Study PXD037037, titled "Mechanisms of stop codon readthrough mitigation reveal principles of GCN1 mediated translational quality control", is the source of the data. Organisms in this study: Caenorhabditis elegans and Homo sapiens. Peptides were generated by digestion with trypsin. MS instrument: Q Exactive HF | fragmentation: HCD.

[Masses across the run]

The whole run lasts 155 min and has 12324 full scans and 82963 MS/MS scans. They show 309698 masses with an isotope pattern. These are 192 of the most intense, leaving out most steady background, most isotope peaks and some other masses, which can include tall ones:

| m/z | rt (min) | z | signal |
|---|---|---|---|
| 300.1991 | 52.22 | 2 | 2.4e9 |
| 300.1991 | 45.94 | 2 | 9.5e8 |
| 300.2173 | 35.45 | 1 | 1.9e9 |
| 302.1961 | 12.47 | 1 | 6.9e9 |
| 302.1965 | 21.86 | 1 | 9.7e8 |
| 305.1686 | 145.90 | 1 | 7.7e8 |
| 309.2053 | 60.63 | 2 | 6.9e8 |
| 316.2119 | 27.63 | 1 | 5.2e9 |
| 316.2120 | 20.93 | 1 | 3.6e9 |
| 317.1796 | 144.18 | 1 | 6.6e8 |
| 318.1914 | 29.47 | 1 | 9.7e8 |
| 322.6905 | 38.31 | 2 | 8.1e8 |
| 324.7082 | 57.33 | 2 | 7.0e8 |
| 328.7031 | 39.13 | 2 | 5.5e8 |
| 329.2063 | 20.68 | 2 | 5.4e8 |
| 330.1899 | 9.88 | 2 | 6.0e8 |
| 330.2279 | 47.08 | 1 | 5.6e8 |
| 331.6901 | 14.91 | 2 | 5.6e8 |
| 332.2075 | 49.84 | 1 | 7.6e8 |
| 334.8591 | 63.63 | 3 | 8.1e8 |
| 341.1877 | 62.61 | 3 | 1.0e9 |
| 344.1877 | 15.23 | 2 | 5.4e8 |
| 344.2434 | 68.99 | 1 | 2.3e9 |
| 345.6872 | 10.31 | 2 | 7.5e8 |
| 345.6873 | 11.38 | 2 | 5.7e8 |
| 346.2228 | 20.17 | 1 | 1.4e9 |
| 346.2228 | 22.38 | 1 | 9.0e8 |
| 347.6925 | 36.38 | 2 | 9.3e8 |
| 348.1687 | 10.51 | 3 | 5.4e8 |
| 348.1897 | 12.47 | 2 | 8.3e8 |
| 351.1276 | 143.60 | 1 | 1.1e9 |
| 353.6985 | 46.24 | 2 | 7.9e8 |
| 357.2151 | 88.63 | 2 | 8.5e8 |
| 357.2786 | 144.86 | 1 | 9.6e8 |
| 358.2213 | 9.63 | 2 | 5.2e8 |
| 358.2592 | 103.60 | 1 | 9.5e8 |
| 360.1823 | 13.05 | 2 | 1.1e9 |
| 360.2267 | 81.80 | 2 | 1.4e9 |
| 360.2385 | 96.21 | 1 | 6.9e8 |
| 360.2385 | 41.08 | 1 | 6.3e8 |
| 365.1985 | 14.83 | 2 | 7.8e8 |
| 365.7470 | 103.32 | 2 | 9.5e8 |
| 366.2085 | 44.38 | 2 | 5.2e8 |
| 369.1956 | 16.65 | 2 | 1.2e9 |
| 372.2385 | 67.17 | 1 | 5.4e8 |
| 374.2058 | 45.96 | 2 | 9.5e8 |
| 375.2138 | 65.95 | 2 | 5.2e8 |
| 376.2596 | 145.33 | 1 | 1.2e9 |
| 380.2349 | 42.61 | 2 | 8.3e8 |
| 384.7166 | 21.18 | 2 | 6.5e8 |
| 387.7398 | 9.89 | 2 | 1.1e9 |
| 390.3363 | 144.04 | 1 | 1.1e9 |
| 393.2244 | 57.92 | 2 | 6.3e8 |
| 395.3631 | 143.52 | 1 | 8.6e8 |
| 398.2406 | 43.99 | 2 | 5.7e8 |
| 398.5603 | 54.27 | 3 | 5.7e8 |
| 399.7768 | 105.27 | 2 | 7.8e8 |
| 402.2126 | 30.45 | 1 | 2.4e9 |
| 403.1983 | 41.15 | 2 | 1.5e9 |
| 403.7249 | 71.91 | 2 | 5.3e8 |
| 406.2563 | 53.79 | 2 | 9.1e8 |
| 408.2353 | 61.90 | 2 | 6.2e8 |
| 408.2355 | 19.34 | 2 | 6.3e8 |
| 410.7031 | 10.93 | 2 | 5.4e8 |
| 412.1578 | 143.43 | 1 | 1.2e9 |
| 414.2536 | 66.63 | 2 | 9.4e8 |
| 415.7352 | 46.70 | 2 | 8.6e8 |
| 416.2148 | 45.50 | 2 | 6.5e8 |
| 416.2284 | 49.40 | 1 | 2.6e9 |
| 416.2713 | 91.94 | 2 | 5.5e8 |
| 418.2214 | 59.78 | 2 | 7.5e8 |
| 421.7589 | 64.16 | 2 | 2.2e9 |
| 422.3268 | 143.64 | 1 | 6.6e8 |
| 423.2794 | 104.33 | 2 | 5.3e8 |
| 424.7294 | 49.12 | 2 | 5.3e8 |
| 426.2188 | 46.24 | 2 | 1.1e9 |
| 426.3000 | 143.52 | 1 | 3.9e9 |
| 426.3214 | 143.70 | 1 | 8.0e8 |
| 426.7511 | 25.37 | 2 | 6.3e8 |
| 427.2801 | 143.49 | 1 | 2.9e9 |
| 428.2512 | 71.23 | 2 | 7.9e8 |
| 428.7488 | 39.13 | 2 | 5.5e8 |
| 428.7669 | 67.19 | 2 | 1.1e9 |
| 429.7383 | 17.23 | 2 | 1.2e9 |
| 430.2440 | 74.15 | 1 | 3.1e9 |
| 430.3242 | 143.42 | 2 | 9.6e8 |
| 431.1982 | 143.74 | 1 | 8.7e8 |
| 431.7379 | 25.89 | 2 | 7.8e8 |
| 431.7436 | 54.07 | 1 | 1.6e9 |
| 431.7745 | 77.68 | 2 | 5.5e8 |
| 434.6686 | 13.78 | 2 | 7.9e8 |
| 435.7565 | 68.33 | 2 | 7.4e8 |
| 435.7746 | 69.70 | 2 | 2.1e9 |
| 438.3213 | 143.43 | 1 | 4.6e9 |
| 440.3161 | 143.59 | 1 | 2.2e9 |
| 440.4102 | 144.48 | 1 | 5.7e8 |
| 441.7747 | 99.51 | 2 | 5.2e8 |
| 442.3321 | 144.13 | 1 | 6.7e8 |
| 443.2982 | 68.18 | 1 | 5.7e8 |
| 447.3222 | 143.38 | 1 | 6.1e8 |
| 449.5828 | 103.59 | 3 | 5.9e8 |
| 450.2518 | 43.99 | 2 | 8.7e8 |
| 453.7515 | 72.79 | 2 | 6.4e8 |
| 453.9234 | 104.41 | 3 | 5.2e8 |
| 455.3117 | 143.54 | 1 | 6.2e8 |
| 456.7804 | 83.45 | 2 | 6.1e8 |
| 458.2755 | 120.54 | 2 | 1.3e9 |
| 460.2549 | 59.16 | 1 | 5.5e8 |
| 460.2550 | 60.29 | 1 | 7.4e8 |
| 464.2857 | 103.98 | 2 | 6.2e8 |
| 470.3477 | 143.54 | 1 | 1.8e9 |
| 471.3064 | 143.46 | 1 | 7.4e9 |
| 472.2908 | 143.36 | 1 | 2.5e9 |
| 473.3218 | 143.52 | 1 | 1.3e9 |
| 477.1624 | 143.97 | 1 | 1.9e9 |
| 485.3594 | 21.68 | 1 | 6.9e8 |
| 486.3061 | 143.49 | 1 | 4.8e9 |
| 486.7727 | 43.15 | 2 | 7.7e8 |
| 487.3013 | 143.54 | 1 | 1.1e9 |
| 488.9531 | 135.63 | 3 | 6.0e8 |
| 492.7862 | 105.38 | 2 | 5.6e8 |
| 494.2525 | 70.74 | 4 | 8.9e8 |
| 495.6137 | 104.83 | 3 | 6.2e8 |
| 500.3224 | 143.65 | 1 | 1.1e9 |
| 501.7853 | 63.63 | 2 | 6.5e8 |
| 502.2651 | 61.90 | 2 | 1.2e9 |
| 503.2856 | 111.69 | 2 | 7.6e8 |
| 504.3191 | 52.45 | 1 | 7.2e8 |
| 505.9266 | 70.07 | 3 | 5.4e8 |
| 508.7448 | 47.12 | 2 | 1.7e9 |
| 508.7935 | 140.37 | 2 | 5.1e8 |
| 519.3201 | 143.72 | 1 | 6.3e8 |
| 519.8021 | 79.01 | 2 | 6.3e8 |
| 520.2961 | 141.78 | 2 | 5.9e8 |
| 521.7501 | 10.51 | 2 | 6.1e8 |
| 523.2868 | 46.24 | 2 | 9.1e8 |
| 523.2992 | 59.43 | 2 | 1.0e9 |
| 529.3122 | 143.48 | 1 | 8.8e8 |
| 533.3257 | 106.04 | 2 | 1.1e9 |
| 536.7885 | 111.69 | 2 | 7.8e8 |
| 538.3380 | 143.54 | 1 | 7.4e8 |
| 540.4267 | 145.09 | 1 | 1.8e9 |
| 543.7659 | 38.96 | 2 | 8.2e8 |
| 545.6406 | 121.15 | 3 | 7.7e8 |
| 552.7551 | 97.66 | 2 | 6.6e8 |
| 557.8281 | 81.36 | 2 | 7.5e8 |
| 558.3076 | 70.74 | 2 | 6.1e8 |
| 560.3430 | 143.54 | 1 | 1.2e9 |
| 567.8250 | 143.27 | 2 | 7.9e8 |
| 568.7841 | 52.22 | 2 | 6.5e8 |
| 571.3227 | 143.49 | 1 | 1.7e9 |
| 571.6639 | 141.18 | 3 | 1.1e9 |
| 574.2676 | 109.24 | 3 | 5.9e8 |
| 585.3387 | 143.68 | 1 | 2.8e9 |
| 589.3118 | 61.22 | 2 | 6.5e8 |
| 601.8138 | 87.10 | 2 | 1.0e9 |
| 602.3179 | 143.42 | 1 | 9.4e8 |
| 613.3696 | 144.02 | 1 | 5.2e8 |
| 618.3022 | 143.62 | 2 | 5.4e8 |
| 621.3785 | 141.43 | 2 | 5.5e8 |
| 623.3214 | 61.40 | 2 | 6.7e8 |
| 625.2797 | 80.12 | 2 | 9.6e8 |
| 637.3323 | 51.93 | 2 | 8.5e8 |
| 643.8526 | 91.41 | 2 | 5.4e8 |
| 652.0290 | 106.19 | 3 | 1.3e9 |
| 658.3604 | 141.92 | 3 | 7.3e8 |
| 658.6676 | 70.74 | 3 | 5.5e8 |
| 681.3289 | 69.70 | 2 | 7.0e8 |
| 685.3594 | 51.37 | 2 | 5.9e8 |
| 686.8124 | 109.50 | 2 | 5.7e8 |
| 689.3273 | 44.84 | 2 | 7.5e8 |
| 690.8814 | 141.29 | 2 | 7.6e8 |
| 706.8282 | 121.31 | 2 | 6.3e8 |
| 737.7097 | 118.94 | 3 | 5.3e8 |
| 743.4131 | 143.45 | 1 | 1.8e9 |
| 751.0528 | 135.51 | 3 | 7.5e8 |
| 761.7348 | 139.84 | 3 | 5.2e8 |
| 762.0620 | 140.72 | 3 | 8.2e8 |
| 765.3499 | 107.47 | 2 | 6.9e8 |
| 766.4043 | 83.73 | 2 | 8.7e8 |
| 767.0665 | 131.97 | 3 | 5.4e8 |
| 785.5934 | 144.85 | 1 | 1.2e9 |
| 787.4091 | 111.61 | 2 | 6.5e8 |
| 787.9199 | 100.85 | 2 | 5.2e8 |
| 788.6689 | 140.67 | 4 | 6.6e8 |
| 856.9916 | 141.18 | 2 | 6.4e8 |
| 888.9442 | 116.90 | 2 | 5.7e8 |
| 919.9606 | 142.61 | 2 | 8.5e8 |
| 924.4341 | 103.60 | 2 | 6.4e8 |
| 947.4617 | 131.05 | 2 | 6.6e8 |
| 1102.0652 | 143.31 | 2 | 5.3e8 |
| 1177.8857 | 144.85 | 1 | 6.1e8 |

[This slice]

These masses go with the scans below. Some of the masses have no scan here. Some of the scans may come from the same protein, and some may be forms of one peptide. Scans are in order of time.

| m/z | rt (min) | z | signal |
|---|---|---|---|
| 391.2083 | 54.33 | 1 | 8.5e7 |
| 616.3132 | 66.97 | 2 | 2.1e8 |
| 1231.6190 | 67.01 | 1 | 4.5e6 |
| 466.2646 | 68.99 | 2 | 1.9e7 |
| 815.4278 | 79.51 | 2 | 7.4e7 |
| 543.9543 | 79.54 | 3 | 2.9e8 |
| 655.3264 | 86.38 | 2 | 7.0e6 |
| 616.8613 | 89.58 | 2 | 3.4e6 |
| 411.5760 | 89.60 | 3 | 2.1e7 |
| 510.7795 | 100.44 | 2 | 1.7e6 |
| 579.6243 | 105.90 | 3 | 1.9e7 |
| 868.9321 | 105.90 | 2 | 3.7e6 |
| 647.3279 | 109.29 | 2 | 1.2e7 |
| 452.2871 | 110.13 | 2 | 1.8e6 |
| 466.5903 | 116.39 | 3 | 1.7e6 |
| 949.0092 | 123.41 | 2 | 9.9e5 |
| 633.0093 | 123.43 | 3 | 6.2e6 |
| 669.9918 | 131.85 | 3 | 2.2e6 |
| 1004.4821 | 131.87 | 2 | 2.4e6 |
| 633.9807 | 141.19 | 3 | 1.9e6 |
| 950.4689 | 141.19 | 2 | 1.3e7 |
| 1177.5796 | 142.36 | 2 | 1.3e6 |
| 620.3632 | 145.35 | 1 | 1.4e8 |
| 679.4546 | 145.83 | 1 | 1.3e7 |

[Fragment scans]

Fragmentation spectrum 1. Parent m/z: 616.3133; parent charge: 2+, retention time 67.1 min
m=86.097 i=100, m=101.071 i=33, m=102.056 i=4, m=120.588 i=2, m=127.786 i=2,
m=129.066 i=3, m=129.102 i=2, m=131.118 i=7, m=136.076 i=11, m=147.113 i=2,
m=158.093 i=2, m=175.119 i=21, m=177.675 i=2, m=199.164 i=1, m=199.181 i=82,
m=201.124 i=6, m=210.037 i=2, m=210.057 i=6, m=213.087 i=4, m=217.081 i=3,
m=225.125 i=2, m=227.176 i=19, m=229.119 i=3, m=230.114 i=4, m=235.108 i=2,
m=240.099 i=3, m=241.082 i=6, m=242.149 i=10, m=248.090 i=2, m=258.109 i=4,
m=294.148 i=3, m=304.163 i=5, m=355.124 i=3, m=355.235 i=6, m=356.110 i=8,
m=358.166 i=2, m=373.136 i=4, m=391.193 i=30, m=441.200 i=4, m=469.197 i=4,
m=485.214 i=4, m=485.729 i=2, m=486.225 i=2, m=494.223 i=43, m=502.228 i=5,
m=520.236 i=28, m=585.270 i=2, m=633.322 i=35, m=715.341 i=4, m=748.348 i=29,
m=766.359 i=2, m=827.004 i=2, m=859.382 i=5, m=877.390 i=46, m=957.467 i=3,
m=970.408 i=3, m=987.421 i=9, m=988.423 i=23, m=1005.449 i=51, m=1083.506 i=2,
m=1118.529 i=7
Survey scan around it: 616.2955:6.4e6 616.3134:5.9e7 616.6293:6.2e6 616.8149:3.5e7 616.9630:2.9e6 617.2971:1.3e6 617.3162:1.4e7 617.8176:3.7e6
Assignment: LLQEDLESER (confidence 0.99)
From: Paramyosin (unc-15, P10567)
Peak annotations: y1 at 175.119 | y2 at 304.163 | y3 at 391.193 | y4 at 520.236 | y5 at 633.322 | y6 at 748.348 | y7 at 877.390 | y8 at 1005.449 | y9 at 1118.529 | b2 at 227.176 | b3 at 355.235 | y1-NH3 at 158.093 | y4-H2O at 502.228 | y7-H2O at 859.382 | y8-NH3 at 988.423 | y8-H2O++ at 494.223 | a2 at 199.181 | int(DL-CO) at 201.124 | int(ES) at 217.081 | int(DL) at 229.119 | int(QE-CO) at 230.114 | int(QE-H2O) at 240.099 | int(LQ) at 242.149 | int(QE) at 258.109 | int(QED-H2O) at 355.124 | int(QED) at 373.136 | Imm-L/I at 86.097 | Imm-Q at 101.071 | Imm-E at 102.056

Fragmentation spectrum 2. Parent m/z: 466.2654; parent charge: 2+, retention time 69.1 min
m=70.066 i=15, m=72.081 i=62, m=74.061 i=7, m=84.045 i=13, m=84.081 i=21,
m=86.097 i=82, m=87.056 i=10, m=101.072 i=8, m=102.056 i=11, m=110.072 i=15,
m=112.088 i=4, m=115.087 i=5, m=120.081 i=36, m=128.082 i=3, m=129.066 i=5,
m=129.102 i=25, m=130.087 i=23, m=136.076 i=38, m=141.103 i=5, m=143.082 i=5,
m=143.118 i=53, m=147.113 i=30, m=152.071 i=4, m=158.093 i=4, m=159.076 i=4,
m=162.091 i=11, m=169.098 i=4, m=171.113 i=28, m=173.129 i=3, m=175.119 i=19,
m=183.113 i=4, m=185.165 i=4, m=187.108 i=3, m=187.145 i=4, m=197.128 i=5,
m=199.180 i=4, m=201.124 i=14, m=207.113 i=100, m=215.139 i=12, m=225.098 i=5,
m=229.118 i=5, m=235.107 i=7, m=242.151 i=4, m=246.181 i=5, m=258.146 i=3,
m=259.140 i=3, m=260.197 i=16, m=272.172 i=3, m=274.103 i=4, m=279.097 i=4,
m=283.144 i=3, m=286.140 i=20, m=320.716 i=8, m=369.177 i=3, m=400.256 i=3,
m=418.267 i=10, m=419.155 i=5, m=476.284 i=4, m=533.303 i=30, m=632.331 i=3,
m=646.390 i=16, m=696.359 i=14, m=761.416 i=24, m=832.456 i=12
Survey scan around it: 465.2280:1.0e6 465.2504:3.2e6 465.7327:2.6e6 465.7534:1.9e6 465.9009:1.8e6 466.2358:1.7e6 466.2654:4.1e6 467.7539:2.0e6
Assignment: VADLGSLTR (confidence 0.99)
From: Paramyosin (unc-15, P10567)
Peak annotations: y1 at 175.119 | y4 at 476.284 | y5 at 533.303 | y6 at 646.390 | y7 at 761.416 | y8 at 832.456 | b2 at 171.113 | b3 at 286.140 | y1-NH3 at 158.093 | y2-NH3 at 259.140 | a2 at 143.118 | a3 at 258.146 | Imm-V at 72.081 | Imm-T at 74.061 | Imm-L/I at 86.097 | Imm-R-NH3 at 112.088

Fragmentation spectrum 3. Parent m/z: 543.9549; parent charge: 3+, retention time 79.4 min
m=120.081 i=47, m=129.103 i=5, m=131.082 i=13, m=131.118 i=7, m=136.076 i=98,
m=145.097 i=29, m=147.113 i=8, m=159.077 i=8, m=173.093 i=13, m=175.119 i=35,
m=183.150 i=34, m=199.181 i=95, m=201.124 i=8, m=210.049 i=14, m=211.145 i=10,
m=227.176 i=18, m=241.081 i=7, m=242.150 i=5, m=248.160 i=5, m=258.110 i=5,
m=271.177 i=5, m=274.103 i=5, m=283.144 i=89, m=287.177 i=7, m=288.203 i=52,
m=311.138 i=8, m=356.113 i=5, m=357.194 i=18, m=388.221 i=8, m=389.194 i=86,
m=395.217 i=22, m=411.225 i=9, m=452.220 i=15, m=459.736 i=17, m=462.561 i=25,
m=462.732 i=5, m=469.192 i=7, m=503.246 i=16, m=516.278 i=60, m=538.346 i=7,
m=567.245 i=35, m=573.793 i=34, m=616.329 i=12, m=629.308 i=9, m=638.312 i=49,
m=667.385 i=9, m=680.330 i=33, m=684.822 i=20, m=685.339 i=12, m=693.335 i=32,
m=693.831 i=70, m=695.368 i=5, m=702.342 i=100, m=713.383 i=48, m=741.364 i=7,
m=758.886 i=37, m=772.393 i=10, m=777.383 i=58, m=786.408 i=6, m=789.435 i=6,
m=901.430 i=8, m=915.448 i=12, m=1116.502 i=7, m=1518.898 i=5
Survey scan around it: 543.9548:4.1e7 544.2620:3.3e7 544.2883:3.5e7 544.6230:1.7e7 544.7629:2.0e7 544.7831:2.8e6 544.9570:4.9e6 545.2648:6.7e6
Assignment: LLQEDLESERELR (confidence 0.99)
From: Paramyosin (unc-15, P10567)
Peak annotations: y1 at 175.119 | y2 at 288.203 | y4++ at 287.177 | y6++ at 395.217 | y7++ at 459.736 | y8++ at 516.278 | y9++ at 573.793 | y10++ at 638.312 | y11++ at 702.342 | y12++ at 758.886 | b2 at 227.176 | y2-NH3 at 271.177 | y6-NH3 at 772.393 | y7-NH3 at 901.430 | y10-H2O++ at 629.308 | y11-H2O++ at 693.335 | y11-NH3++ at 693.831 | b6-NH3 at 695.368 | a2 at 199.181 | int(LQ) at 242.150 | int(QE) at 258.110

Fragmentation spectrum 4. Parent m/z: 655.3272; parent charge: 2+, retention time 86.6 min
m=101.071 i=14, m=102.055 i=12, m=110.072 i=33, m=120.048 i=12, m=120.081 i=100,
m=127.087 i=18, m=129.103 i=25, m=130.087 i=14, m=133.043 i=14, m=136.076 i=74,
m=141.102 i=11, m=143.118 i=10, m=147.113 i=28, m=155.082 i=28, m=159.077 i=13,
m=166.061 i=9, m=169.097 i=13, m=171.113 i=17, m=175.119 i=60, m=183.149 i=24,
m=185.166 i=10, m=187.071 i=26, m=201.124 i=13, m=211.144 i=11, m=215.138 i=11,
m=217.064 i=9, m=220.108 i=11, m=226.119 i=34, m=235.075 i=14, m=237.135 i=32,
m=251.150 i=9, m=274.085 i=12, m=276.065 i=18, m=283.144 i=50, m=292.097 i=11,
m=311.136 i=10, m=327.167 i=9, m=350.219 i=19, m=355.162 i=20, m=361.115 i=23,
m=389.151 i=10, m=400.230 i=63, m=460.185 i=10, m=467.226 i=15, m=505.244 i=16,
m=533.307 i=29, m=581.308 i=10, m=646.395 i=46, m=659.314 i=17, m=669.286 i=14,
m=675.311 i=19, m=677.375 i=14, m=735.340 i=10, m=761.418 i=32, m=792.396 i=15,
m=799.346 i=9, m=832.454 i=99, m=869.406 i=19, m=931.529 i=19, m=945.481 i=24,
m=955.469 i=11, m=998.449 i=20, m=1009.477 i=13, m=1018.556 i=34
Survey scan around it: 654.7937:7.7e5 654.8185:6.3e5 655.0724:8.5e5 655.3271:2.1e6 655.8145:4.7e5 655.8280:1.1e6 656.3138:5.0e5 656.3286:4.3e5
Against scan 2, this peptide measures about 378.12 Da heavier. Shared peaks include that scan's y1, y5, y6, y7 and y8.
Assignment: GSM[+15.9949]SVADLGSLTR (confidence 0.99)
From: Paramyosin (unc-15, P10567)
Peak annotations: y1 at 175.119 | y5 at 533.307 | y6 at 646.395 | y7 at 761.418 | y8 at 832.454 | y9 at 931.529 | y10 at 1018.556 | b3 at 292.097 | b3-H2O at 274.085 | b4-H2O at 361.115 | b5-H2O at 460.185

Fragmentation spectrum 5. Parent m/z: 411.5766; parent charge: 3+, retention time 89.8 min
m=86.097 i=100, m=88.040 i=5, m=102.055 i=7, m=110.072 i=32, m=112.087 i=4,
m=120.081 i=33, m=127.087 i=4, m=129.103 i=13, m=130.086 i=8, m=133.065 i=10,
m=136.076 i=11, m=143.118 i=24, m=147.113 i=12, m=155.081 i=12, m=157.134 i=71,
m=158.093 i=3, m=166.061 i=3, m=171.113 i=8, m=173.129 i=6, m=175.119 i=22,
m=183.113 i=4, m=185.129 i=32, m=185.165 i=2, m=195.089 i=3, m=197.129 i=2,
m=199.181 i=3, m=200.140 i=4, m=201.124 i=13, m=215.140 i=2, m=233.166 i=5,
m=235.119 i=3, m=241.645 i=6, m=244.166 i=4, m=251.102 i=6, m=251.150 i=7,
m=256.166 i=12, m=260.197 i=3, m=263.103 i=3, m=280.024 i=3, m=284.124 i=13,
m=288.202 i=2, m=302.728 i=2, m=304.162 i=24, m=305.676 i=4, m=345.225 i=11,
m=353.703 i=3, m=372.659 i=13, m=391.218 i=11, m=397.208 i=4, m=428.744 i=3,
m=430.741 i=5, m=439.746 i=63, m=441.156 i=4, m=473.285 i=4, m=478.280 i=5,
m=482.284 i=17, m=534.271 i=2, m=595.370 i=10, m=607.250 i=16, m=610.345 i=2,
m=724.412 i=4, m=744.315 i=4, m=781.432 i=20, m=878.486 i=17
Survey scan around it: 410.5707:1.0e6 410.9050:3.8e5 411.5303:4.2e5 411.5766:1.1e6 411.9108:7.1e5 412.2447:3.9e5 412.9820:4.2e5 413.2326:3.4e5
Assignment: AIAVPGELHGLR (confidence 0.99)
From: Gamma-glutamyltranspeptidase 1 (C53D5.5, Q9N5V4)
Peak annotations: y1 at 175.119 | y2 at 288.202 | y3 at 345.225 | y4 at 482.284 | y4++ at 241.645 | y5 at 595.370 | y6 at 724.412 | y7 at 781.432 | y7++ at 391.218 | y8 at 878.486 | y8++ at 439.746 | b2 at 185.129 | b3 at 256.166 | y1-NH3 at 158.093 | y6-H2O++ at 353.703 | y8-H2O++ at 430.741 | a2 at 157.134 | int(PG-CO) at 127.087 | int(AV-CO) at 143.118 | int(PG) at 155.081 | int(AV) at 171.113 | int(HG) at 195.089 | int(VP) at 197.129 | int(LH) at 251.150 | int(PGE) at 284.124 | int(PGEL) at 397.208 | int(PGELH) at 534.271 | Imm-L/I at 86.097 | Imm-E at 102.055 | Imm-H at 110.072 | Imm-R-NH3 at 112.087

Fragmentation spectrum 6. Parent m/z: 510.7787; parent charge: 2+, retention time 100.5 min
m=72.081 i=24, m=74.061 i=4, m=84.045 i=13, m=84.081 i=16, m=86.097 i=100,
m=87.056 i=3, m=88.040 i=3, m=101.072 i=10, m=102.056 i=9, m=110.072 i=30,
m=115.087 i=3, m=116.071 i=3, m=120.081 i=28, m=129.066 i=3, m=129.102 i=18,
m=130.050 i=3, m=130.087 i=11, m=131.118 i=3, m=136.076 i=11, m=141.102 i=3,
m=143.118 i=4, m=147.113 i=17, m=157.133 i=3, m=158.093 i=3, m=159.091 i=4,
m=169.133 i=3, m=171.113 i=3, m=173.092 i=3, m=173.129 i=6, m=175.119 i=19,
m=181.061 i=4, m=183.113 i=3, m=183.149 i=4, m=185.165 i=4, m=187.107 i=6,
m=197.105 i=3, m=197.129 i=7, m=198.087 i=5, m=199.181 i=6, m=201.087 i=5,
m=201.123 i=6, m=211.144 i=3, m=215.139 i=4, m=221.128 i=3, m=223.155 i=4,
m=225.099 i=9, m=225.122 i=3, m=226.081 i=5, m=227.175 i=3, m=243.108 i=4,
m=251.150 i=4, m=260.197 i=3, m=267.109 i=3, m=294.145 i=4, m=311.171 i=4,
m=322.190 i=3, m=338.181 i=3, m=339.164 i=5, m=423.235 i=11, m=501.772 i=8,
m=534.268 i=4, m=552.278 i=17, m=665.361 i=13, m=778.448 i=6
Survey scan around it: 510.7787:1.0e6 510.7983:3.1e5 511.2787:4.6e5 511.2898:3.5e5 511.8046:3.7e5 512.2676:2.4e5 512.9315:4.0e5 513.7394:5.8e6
Assignment: QNLLETFR (confidence 0.99)
From: Gamma-glutamyltranspeptidase 1 (C53D5.5, Q9N5V4)
Peak annotations: y1 at 175.119 | y2 at 322.190 | y3 at 423.235 | y4 at 552.278 | y5 at 665.361 | y6 at 778.448 | b2 at 243.108 | y1-NH3 at 158.093 | y4-H2O at 534.268 | b2-H2O at 225.099 | b2-NH3 at 226.081 | b3-H2O at 338.181 | b3-NH3 at 339.164 | a1 at 101.072 | prec-H2O++ at 501.772 | int(LL-CO) at 199.181 | int(LL) at 227.175 | Imm-T at 74.061 | Imm-E-H2O at 84.045 | Imm-L/I at 86.097 | Imm-N at 87.056 | Imm-E at 102.056 | Imm-F at 120.081

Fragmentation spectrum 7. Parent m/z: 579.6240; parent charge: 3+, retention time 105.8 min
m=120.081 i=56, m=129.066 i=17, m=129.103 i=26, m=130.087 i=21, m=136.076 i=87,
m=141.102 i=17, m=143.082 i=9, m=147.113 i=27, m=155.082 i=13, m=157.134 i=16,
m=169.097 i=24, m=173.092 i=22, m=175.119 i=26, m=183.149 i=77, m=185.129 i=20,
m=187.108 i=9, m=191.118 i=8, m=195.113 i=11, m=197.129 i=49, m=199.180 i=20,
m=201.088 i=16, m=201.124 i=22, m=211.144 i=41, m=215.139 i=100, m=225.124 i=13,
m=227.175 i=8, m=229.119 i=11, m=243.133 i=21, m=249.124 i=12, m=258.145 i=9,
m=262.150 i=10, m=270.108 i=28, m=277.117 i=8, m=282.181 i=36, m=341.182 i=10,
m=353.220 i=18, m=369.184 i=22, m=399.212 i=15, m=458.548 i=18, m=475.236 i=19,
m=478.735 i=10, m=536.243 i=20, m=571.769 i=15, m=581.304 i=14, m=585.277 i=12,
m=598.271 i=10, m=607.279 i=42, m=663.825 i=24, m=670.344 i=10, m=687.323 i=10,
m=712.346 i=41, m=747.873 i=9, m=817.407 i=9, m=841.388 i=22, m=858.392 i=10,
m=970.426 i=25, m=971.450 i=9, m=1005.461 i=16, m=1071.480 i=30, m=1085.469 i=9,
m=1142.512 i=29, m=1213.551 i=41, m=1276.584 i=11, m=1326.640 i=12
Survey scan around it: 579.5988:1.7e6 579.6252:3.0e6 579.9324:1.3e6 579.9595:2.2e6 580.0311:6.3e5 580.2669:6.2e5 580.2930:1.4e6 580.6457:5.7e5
Assignment: EIAPLAATEEMYRDK (confidence 0.99)
From: Gamma-glutamyltranspeptidase 1 (C53D5.5, Q9N5V4)
Peak annotations: y1 at 147.113 | y4 at 581.304 | y5 at 712.346 | y6 at 841.388 | y7 at 970.426 | y8 at 1071.480 | y8++ at 536.243 | y9 at 1142.512 | y9++ at 571.769 | y10 at 1213.551 | y10++ at 607.279 | y11 at 1326.640 | y11++ at 663.825 | y12+++ at 475.236 | y13++ at 747.873 | b2 at 243.133 | y1-H2O at 129.103 | y1-NH3 at 130.087 | y10-H2O++ at 598.271 | b2-H2O at 225.124 | a2 at 215.139 | int(AP-CO) at 141.102 | int(AA) at 143.082 | int(AT-H2O) at 155.082 | int(IA-CO) at 157.134 | int(AP) at 169.097 | int(AT) at 173.092 | int(PL-CO) at 183.149 | int(IA) at 185.129 | int(PL) at 211.144 | int(IAP) at 282.181 | int(APLA) at 353.220 | Imm-Y at 136.076

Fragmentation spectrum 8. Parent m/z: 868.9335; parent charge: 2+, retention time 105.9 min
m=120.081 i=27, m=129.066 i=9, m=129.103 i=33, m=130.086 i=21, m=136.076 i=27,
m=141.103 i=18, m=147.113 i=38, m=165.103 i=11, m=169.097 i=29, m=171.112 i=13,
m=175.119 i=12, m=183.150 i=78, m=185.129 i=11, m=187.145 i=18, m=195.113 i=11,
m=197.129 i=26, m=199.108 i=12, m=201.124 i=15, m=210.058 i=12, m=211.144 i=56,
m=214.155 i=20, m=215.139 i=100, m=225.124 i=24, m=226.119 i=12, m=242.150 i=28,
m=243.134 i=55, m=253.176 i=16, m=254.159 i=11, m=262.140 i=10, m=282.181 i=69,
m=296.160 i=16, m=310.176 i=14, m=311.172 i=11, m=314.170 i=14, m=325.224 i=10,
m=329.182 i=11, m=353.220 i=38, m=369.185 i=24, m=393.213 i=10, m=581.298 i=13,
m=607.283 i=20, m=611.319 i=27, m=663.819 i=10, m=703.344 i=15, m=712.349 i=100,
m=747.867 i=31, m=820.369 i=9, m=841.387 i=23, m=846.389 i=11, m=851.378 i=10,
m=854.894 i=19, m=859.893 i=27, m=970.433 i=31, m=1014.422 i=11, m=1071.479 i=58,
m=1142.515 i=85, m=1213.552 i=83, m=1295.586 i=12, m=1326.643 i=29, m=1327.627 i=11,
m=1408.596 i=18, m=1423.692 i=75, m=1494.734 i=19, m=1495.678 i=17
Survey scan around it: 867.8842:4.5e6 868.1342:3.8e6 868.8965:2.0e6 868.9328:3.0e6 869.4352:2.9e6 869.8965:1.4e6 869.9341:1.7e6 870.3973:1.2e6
The same neutral mass as scan 7, at another charge and at about the same time. The peaks in common include scan 7's y7, y8, y9, y10, y10++, y11, y11++ and y13++.
Assignment: EIAPLAATEEMYRDK (confidence 0.99)
From: Gamma-glutamyltranspeptidase 1 (C53D5.5, Q9N5V4)
Peak annotations: y1 at 147.113 | y2 at 262.140 | y4 at 581.298 | y5 at 712.349 | y6 at 841.387 | y7 at 970.433 | y8 at 1071.479 | y9 at 1142.515 | y10 at 1213.552 | y10++ at 607.283 | y11 at 1326.643 | y11++ at 663.819 | y12 at 1423.692 | y13 at 1494.734 | y13++ at 747.867 | b2 at 243.134 | b3 at 314.170 | y1-H2O at 129.103 | y1-NH3 at 130.086 | y12-H2O++ at 703.344 | b2-H2O at 225.124 | b3-H2O at 296.160 | b4-H2O at 393.213 | a2 at 215.139 | int(AP-CO) at 141.103 | int(AP) at 169.097 | int(PL-CO) at 183.150 | int(IA) at 185.129 | int(PL) at 211.144 | int(IAP) at 282.181 | int(APLA) at 353.220 | Imm-Y at 136.076

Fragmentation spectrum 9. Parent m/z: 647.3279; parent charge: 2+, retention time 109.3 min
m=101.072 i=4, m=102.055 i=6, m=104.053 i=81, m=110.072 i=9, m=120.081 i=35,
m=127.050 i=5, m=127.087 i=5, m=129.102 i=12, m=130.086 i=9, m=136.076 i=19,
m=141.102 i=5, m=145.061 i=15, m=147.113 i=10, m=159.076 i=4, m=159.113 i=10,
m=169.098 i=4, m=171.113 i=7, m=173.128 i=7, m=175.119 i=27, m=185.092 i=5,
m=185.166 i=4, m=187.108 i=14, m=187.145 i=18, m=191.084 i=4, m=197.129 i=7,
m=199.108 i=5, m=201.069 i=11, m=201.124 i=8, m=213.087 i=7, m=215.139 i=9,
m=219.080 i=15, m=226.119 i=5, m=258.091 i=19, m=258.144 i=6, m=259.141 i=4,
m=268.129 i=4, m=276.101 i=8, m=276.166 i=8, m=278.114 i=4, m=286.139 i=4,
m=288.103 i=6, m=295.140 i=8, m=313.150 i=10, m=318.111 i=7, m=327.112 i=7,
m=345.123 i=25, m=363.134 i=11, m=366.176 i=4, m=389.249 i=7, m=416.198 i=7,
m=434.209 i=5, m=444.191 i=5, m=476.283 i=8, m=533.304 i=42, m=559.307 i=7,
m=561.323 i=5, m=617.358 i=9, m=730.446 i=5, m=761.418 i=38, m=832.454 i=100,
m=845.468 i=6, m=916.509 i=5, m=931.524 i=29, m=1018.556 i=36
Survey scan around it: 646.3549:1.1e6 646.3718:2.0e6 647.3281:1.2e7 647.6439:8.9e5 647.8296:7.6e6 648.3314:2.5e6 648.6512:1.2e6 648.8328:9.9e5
Against scan 4, this peptide measures about 16.00 Da lighter. Shared peaks include that scan's y1, y5, y7, y8, y9 and y10. Moved by the same mass: scan 4's b3 to 276.101.
Assignment: GSMSVADLGSLTR (confidence 0.99)
From: Paramyosin (unc-15, P10567)
Peak annotations: y1 at 175.119 | y2 at 276.166 | y3 at 389.249 | y4 at 476.283 | y5 at 533.304 | y7 at 761.418 | y8 at 832.454 | y9 at 931.524 | y10 at 1018.556 | b2 at 145.061 | b3 at 276.101 | b4 at 363.134 | y2-NH3 at 259.141 | b2-H2O at 127.050 | b3-H2O at 258.091 | b4-H2O at 345.123 | b5-H2O at 444.191 | int(SV-CO) at 159.113 | int(SV-H2O) at 169.098 | int(VA) at 171.113 | int(SL-CO) at 173.128 | int(SV) at 187.108 | int(LT-CO) at 187.145 | int(SM-CO) at 191.084 | int(LT-H2O) at 197.129 | int(SM-H2O) at 201.069 | int(SL) at 201.124 | int(LT) at 215.139 | int(SM) at 219.080 | int(SVA) at 258.144 | int(VAD) at 286.139 | Imm-M at 104.053

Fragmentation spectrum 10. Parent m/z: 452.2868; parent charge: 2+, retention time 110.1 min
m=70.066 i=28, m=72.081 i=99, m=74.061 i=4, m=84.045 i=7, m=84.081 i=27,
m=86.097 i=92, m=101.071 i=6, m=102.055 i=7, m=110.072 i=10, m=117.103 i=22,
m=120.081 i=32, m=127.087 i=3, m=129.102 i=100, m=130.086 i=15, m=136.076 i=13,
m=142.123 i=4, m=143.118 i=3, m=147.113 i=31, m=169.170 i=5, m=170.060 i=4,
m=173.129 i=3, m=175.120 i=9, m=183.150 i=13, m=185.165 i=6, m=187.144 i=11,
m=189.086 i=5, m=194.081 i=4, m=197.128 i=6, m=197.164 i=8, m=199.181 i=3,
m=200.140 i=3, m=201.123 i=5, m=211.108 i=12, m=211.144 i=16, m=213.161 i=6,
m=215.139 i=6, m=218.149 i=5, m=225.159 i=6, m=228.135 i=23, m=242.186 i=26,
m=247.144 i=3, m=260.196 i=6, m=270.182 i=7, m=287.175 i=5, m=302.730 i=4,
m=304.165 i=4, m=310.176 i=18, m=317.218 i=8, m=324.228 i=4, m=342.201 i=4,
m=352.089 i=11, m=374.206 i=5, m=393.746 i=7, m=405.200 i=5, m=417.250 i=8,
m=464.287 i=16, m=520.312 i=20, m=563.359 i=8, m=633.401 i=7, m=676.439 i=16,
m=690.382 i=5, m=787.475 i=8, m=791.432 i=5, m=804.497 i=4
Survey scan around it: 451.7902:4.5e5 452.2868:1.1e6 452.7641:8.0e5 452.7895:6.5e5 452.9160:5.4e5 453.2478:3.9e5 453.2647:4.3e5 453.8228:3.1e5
Assignment: VQIVFGIK (confidence 0.99)
From: C2H2-type domain-containing protein (gsox-1, Q19991)
Peak annotations: y1 at 147.113 | y2 at 260.196 | y3 at 317.218 | y4 at 464.287 | y5 at 563.359 | y6 at 676.439 | y7 at 804.497 | b2 at 228.135 | y1-H2O at 129.102 | y1-NH3 at 130.086 | y2-H2O at 242.186 | y7-NH3 at 787.475 | b2-NH3 at 211.108 | a2 at 200.140 | int(IV-CO) at 185.165 | int(IV) at 213.161 | int(VF) at 247.144 | int(VFG) at 304.165 | int(IVFG) at 417.250 | Imm-V at 72.081 | Imm-Q-NH3 at 84.045 | Imm-K-NH3 at 84.081 | Imm-L/I at 86.097 | Imm-Q at 101.071 | Imm-F at 120.081

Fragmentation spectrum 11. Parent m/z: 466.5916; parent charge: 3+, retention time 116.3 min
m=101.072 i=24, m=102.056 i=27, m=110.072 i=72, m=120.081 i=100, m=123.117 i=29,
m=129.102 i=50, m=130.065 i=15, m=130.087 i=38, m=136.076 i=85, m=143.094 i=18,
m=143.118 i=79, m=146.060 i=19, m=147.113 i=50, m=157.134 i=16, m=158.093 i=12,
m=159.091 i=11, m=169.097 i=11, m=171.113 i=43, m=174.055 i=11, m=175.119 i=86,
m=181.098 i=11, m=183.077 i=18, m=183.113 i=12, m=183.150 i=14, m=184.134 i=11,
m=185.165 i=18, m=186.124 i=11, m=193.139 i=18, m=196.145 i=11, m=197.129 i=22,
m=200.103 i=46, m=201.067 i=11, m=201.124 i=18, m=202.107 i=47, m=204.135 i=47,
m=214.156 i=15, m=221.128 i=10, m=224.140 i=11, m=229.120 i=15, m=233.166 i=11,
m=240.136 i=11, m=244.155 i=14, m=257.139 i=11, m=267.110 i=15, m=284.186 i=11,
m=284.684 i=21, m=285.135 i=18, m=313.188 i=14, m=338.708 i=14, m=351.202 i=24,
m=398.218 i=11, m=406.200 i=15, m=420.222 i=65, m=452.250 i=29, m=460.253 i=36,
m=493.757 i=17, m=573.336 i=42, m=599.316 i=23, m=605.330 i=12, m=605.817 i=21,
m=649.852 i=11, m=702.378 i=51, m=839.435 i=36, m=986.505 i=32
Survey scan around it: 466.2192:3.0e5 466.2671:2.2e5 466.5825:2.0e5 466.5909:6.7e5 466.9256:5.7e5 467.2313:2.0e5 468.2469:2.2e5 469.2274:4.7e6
Assignment: VAQLFHELGIDR (confidence 0.99)
From: Mitochondrial sorting homolog (mspn-1, P54815)
Peak annotations: y1 at 175.119 | y4 at 460.253 | y5 at 573.336 | y6 at 702.378 | y7 at 839.435 | y7++ at 420.222 | y8 at 986.505 | y8++ at 493.757 | y11++ at 649.852 | b2 at 171.113 | y1-NH3 at 158.093 | y10-NH3++ at 605.817 | a2 at 143.118 | int(AQ) at 200.103 | int(ID-CO) at 201.124 | int(ID) at 229.120 | int(FH-CO) at 257.139 | int(HE) at 267.110 | int(FH) at 285.135 | int(AQL) at 313.188 | int(LFH) at 398.218 | Imm-Q at 101.072 | Imm-E at 102.056 | Imm-H at 110.072 | Imm-F at 120.081

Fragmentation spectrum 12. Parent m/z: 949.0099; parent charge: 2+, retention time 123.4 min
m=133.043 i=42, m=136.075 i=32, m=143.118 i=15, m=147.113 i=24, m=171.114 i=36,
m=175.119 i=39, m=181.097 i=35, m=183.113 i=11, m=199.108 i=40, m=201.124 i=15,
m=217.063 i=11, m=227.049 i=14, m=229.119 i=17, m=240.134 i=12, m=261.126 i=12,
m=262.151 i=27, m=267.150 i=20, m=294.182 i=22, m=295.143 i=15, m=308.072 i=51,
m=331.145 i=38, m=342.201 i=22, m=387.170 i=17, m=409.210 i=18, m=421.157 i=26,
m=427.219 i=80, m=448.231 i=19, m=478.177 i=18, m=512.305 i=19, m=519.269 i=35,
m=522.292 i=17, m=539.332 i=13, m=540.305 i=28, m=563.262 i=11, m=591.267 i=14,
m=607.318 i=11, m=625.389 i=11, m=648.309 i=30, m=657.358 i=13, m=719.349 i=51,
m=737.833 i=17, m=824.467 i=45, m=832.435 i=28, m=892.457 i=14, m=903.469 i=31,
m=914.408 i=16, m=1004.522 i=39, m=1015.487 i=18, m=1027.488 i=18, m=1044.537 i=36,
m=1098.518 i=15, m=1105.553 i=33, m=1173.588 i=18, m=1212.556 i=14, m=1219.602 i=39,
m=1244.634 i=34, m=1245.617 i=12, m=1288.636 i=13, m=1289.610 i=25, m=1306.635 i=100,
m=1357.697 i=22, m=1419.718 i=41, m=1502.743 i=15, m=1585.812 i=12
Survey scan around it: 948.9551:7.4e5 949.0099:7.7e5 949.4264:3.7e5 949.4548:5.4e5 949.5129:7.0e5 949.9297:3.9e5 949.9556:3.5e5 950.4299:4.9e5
Assignment: PTIDLLAEGYPTSHALAK (confidence 0.99)
From: Gamma-glutamyltranspeptidase 1 (C53D5.5, Q9N5V4)
Peak annotations: y1 at 147.113 | y5 at 539.332 | y8 at 824.467 | y10 at 1044.537 | y11 at 1173.588 | y12 at 1244.634 | y13 at 1357.697 | y15 at 1585.812 | b2 at 199.108 | b4 at 427.219 | b5 at 540.305 | y2-NH3 at 201.124 | b2-H2O at 181.097 | b3-H2O at 294.182 | b4-H2O at 409.210 | b5-H2O at 522.292 | a2 at 171.114 | a5 at 512.305 | int(IDL) at 342.201 | int(PTSHAL) at 607.318 | Imm-Y at 136.075

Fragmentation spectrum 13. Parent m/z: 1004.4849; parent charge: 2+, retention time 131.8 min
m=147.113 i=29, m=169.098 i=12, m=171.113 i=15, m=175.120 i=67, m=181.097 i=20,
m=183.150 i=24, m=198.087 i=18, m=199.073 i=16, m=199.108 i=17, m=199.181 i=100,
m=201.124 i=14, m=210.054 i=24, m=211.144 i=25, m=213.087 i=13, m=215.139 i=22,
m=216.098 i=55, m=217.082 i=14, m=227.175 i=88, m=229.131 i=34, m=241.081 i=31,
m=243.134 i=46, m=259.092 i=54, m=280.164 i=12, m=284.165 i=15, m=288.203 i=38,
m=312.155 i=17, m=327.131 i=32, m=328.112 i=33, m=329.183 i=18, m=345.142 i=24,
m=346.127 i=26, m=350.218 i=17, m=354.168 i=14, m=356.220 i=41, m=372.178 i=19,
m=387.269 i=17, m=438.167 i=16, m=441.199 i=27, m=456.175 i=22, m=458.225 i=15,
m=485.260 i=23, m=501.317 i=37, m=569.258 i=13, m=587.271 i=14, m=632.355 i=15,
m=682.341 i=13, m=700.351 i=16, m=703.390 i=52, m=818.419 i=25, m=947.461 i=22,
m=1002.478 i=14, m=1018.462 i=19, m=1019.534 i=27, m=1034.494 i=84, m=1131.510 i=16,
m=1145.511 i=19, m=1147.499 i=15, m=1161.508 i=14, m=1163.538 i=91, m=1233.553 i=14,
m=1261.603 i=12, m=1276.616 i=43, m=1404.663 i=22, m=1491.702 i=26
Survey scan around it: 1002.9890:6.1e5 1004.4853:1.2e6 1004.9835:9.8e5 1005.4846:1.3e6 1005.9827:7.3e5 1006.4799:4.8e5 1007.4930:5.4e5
Assignment: unassigned

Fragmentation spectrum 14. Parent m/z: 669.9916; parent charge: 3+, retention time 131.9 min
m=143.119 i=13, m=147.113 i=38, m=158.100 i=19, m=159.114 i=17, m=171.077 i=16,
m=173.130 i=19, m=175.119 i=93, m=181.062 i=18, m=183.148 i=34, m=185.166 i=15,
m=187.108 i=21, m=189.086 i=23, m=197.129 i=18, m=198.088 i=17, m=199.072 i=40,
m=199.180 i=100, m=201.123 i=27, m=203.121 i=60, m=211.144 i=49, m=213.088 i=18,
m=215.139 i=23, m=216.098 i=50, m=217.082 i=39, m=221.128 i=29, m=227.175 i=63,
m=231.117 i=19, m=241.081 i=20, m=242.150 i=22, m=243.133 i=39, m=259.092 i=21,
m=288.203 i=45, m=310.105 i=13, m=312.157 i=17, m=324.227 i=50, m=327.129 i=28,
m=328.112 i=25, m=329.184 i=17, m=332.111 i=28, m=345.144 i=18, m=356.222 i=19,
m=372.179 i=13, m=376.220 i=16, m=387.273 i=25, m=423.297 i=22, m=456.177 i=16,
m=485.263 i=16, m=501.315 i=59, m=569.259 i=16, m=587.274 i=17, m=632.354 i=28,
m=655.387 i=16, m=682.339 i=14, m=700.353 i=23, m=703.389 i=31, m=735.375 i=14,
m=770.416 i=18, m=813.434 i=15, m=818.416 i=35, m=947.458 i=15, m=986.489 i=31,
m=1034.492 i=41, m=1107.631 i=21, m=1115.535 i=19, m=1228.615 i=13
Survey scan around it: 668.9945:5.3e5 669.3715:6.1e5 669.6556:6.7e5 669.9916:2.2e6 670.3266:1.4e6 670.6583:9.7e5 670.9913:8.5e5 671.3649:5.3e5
Assignment: unidentified

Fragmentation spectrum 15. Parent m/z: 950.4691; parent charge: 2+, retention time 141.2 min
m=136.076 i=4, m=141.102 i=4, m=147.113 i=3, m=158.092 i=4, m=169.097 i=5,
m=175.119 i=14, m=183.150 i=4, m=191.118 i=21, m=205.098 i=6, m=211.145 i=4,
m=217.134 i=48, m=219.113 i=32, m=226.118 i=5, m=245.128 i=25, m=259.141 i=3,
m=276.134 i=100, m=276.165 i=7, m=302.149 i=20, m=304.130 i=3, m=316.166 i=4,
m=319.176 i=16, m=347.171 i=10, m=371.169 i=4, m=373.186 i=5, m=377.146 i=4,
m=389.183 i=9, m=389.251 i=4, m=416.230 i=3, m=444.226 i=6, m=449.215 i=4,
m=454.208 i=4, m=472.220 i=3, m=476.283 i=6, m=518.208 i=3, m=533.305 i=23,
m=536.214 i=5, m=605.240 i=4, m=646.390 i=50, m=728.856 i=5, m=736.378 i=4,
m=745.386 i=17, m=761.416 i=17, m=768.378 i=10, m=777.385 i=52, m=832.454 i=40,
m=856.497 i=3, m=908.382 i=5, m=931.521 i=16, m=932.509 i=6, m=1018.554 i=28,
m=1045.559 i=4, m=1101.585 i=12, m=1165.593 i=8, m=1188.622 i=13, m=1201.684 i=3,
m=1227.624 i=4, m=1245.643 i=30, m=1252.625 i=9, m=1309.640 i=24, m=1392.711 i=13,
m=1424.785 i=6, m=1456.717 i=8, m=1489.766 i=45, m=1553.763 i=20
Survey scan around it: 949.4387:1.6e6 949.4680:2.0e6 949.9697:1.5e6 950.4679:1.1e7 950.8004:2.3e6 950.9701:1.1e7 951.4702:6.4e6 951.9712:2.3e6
Relative to scan 4, this peptide measures about 590.28 Da heavier. Recurring here: that scan's y1, y5, y6, y7, y8, y9 and y10.
Assignment: AFGAPFGSM[+15.9949]SVADLGSLTR (confidence 0.99)
From: Paramyosin (unc-15, P10567)
Peak annotations: y1 at 175.119 | y2 at 276.165 | y3 at 389.251 | y4 at 476.283 | y5 at 533.305 | y6 at 646.390 | y7 at 761.416 | y8 at 832.454 | y9 at 931.521 | y10 at 1018.554 | y11 at 1165.593 | y12 at 1252.625 | y13 at 1309.640 | y14 at 1456.717 | y14++ at 728.856 | y15 at 1553.763 | y15++ at 777.385 | b2 at 219.113 | b3 at 276.134 | b4 at 347.171 | b5 at 444.226 | y1-NH3 at 158.092 | y2-NH3 at 259.141 | y11-CH4SO at 1101.585 | y12-CH4SO at 1188.622 | y13-CH4SO at 1245.643 | y14-CH4SO at 1392.711 | y15-CH4SO at 1489.766 | y15-CH4SO++ at 745.386 | y15-H2O++ at 768.378 | a2 at 191.118 | a4 at 319.176 | a5 at 416.230 | int(AP-CO) at 141.102 | int(AP) at 169.097 | int(FG) at 205.098 | int(PF-CO) at 217.134 | int(GAP) at 226.118 | int(PF) at 245.128 | int(PFG) at 302.149 | int(APF) at 316.166 | int(FGAP) at 373.186 | int(PFGS) at 389.183 | int(PFGSM[+15.9949]) at 536.214

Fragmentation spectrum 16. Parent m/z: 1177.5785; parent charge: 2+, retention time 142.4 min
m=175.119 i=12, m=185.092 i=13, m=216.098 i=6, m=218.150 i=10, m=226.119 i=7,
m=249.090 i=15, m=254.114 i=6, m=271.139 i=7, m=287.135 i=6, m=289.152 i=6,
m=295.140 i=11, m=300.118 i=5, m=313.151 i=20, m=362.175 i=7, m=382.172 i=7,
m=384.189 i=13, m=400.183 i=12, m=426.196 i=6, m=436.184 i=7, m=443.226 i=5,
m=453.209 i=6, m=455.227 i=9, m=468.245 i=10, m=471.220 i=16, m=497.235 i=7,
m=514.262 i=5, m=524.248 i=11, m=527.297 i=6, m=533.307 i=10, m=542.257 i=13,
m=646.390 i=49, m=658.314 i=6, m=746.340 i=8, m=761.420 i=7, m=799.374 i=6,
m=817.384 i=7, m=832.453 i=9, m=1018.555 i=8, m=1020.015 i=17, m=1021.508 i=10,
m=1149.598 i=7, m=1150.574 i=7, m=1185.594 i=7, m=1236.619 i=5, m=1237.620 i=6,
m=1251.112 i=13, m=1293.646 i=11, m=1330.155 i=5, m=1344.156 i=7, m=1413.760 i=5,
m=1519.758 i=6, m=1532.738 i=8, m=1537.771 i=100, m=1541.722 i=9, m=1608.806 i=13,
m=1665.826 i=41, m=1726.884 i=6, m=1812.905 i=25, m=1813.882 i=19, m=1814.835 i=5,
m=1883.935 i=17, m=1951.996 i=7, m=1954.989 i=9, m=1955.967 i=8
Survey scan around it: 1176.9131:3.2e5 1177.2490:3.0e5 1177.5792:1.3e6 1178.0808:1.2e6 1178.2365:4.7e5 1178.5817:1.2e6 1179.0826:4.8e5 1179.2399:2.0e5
Relative to scan 9, this peptide measures about 1060.50 Da heavier. Shared peaks include that scan's y1, y5, y7, y8 and y10.
Assignment: SPSQAAFGAPFGSMSVADLGSLTR (confidence 0.99)
From: Paramyosin (unc-15, P10567)
Peak annotations: y1 at 175.119 | y5 at 533.307 | y6 at 646.390 | y7 at 761.420 | y8 at 832.453 | y10 at 1018.555 | y11 at 1149.598 | y12 at 1236.619 | y13 at 1293.646 | y15 at 1537.771 | y16 at 1608.806 | y17 at 1665.826 | y18 at 1812.905 | y19 at 1883.935 | y20 at 1954.989 | b2 at 185.092 | b4 at 400.183 | b5 at 471.220 | b6 at 542.257 | b8 at 746.340 | b9 at 817.384 | y15-H2O at 1519.758 | b3-H2O at 254.114 | b4-H2O at 382.172 | b5-H2O at 453.209 | b6-H2O at 524.248 | b9-H2O at 799.374 | a5 at 443.226 | a6 at 514.262 | int(SQ) at 216.098 | int(GAP) at 226.119 | int(QAA) at 271.139 | int(SQA) at 287.135 | int(PSQ-H2O) at 295.140 | int(PSQ) at 313.151 | int(PSQA) at 384.189 | int(PSQAA) at 455.227 | y12 isotope at 1237.620

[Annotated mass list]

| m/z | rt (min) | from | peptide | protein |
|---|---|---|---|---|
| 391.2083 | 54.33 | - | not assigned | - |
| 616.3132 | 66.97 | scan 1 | LLQEDLESER | unc-15 |
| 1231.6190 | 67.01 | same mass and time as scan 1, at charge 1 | LLQEDLESER | unc-15 |
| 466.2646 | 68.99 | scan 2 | VADLGSLTR | unc-15 |
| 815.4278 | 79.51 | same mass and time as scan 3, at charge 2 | LLQEDLESERELR | unc-15 |
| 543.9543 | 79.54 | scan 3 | LLQEDLESERELR | unc-15 |
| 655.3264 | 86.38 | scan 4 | GSM[+15.9949]SVADLGSLTR | unc-15 |
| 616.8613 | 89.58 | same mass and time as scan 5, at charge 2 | AIAVPGELHGLR | C53D5.5 |
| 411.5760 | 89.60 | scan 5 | AIAVPGELHGLR | C53D5.5 |
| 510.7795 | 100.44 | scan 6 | QNLLETFR | C53D5.5 |
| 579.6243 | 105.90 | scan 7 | EIAPLAATEEMYRDK | C53D5.5 |
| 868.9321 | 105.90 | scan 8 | EIAPLAATEEMYRDK | C53D5.5 |
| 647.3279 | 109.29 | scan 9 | GSMSVADLGSLTR | unc-15 |
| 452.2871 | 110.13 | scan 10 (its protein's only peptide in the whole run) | VQIVFGIK | gsox-1 (rests on one peptide) |
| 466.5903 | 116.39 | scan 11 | VAQLFHELGIDR | mspn-1 |
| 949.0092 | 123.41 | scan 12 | PTIDLLAEGYPTSHALAK | C53D5.5 |
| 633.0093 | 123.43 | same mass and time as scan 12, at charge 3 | PTIDLLAEGYPTSHALAK | C53D5.5 |
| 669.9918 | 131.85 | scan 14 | not assigned | - |
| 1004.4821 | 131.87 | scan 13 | not assigned | - |
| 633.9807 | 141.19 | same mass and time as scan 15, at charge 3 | AFGAPFGSM[+15.9949]SVADLGSLTR | unc-15 |
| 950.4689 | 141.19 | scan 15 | AFGAPFGSM[+15.9949]SVADLGSLTR | unc-15 |
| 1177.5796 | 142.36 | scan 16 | SPSQAAFGAPFGSMSVADLGSLTR | unc-15 |
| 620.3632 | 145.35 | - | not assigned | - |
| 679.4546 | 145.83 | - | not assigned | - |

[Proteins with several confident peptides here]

- Scans 1, 2, 3, 4, 9, 15 and 16: 6 peptides of Paramyosin (unc-15, P10567). These scans cover residues 14-37 and 44-56 of its 872 residues.
- Scans 5, 6, 7, 8 and 12: 4 peptides of Gamma-glutamyltranspeptidase 1 (C53D5.5, Q9N5V4). These scans cover residues 171-185, 195-206, 225-242 and 279-286 of its 642 residues.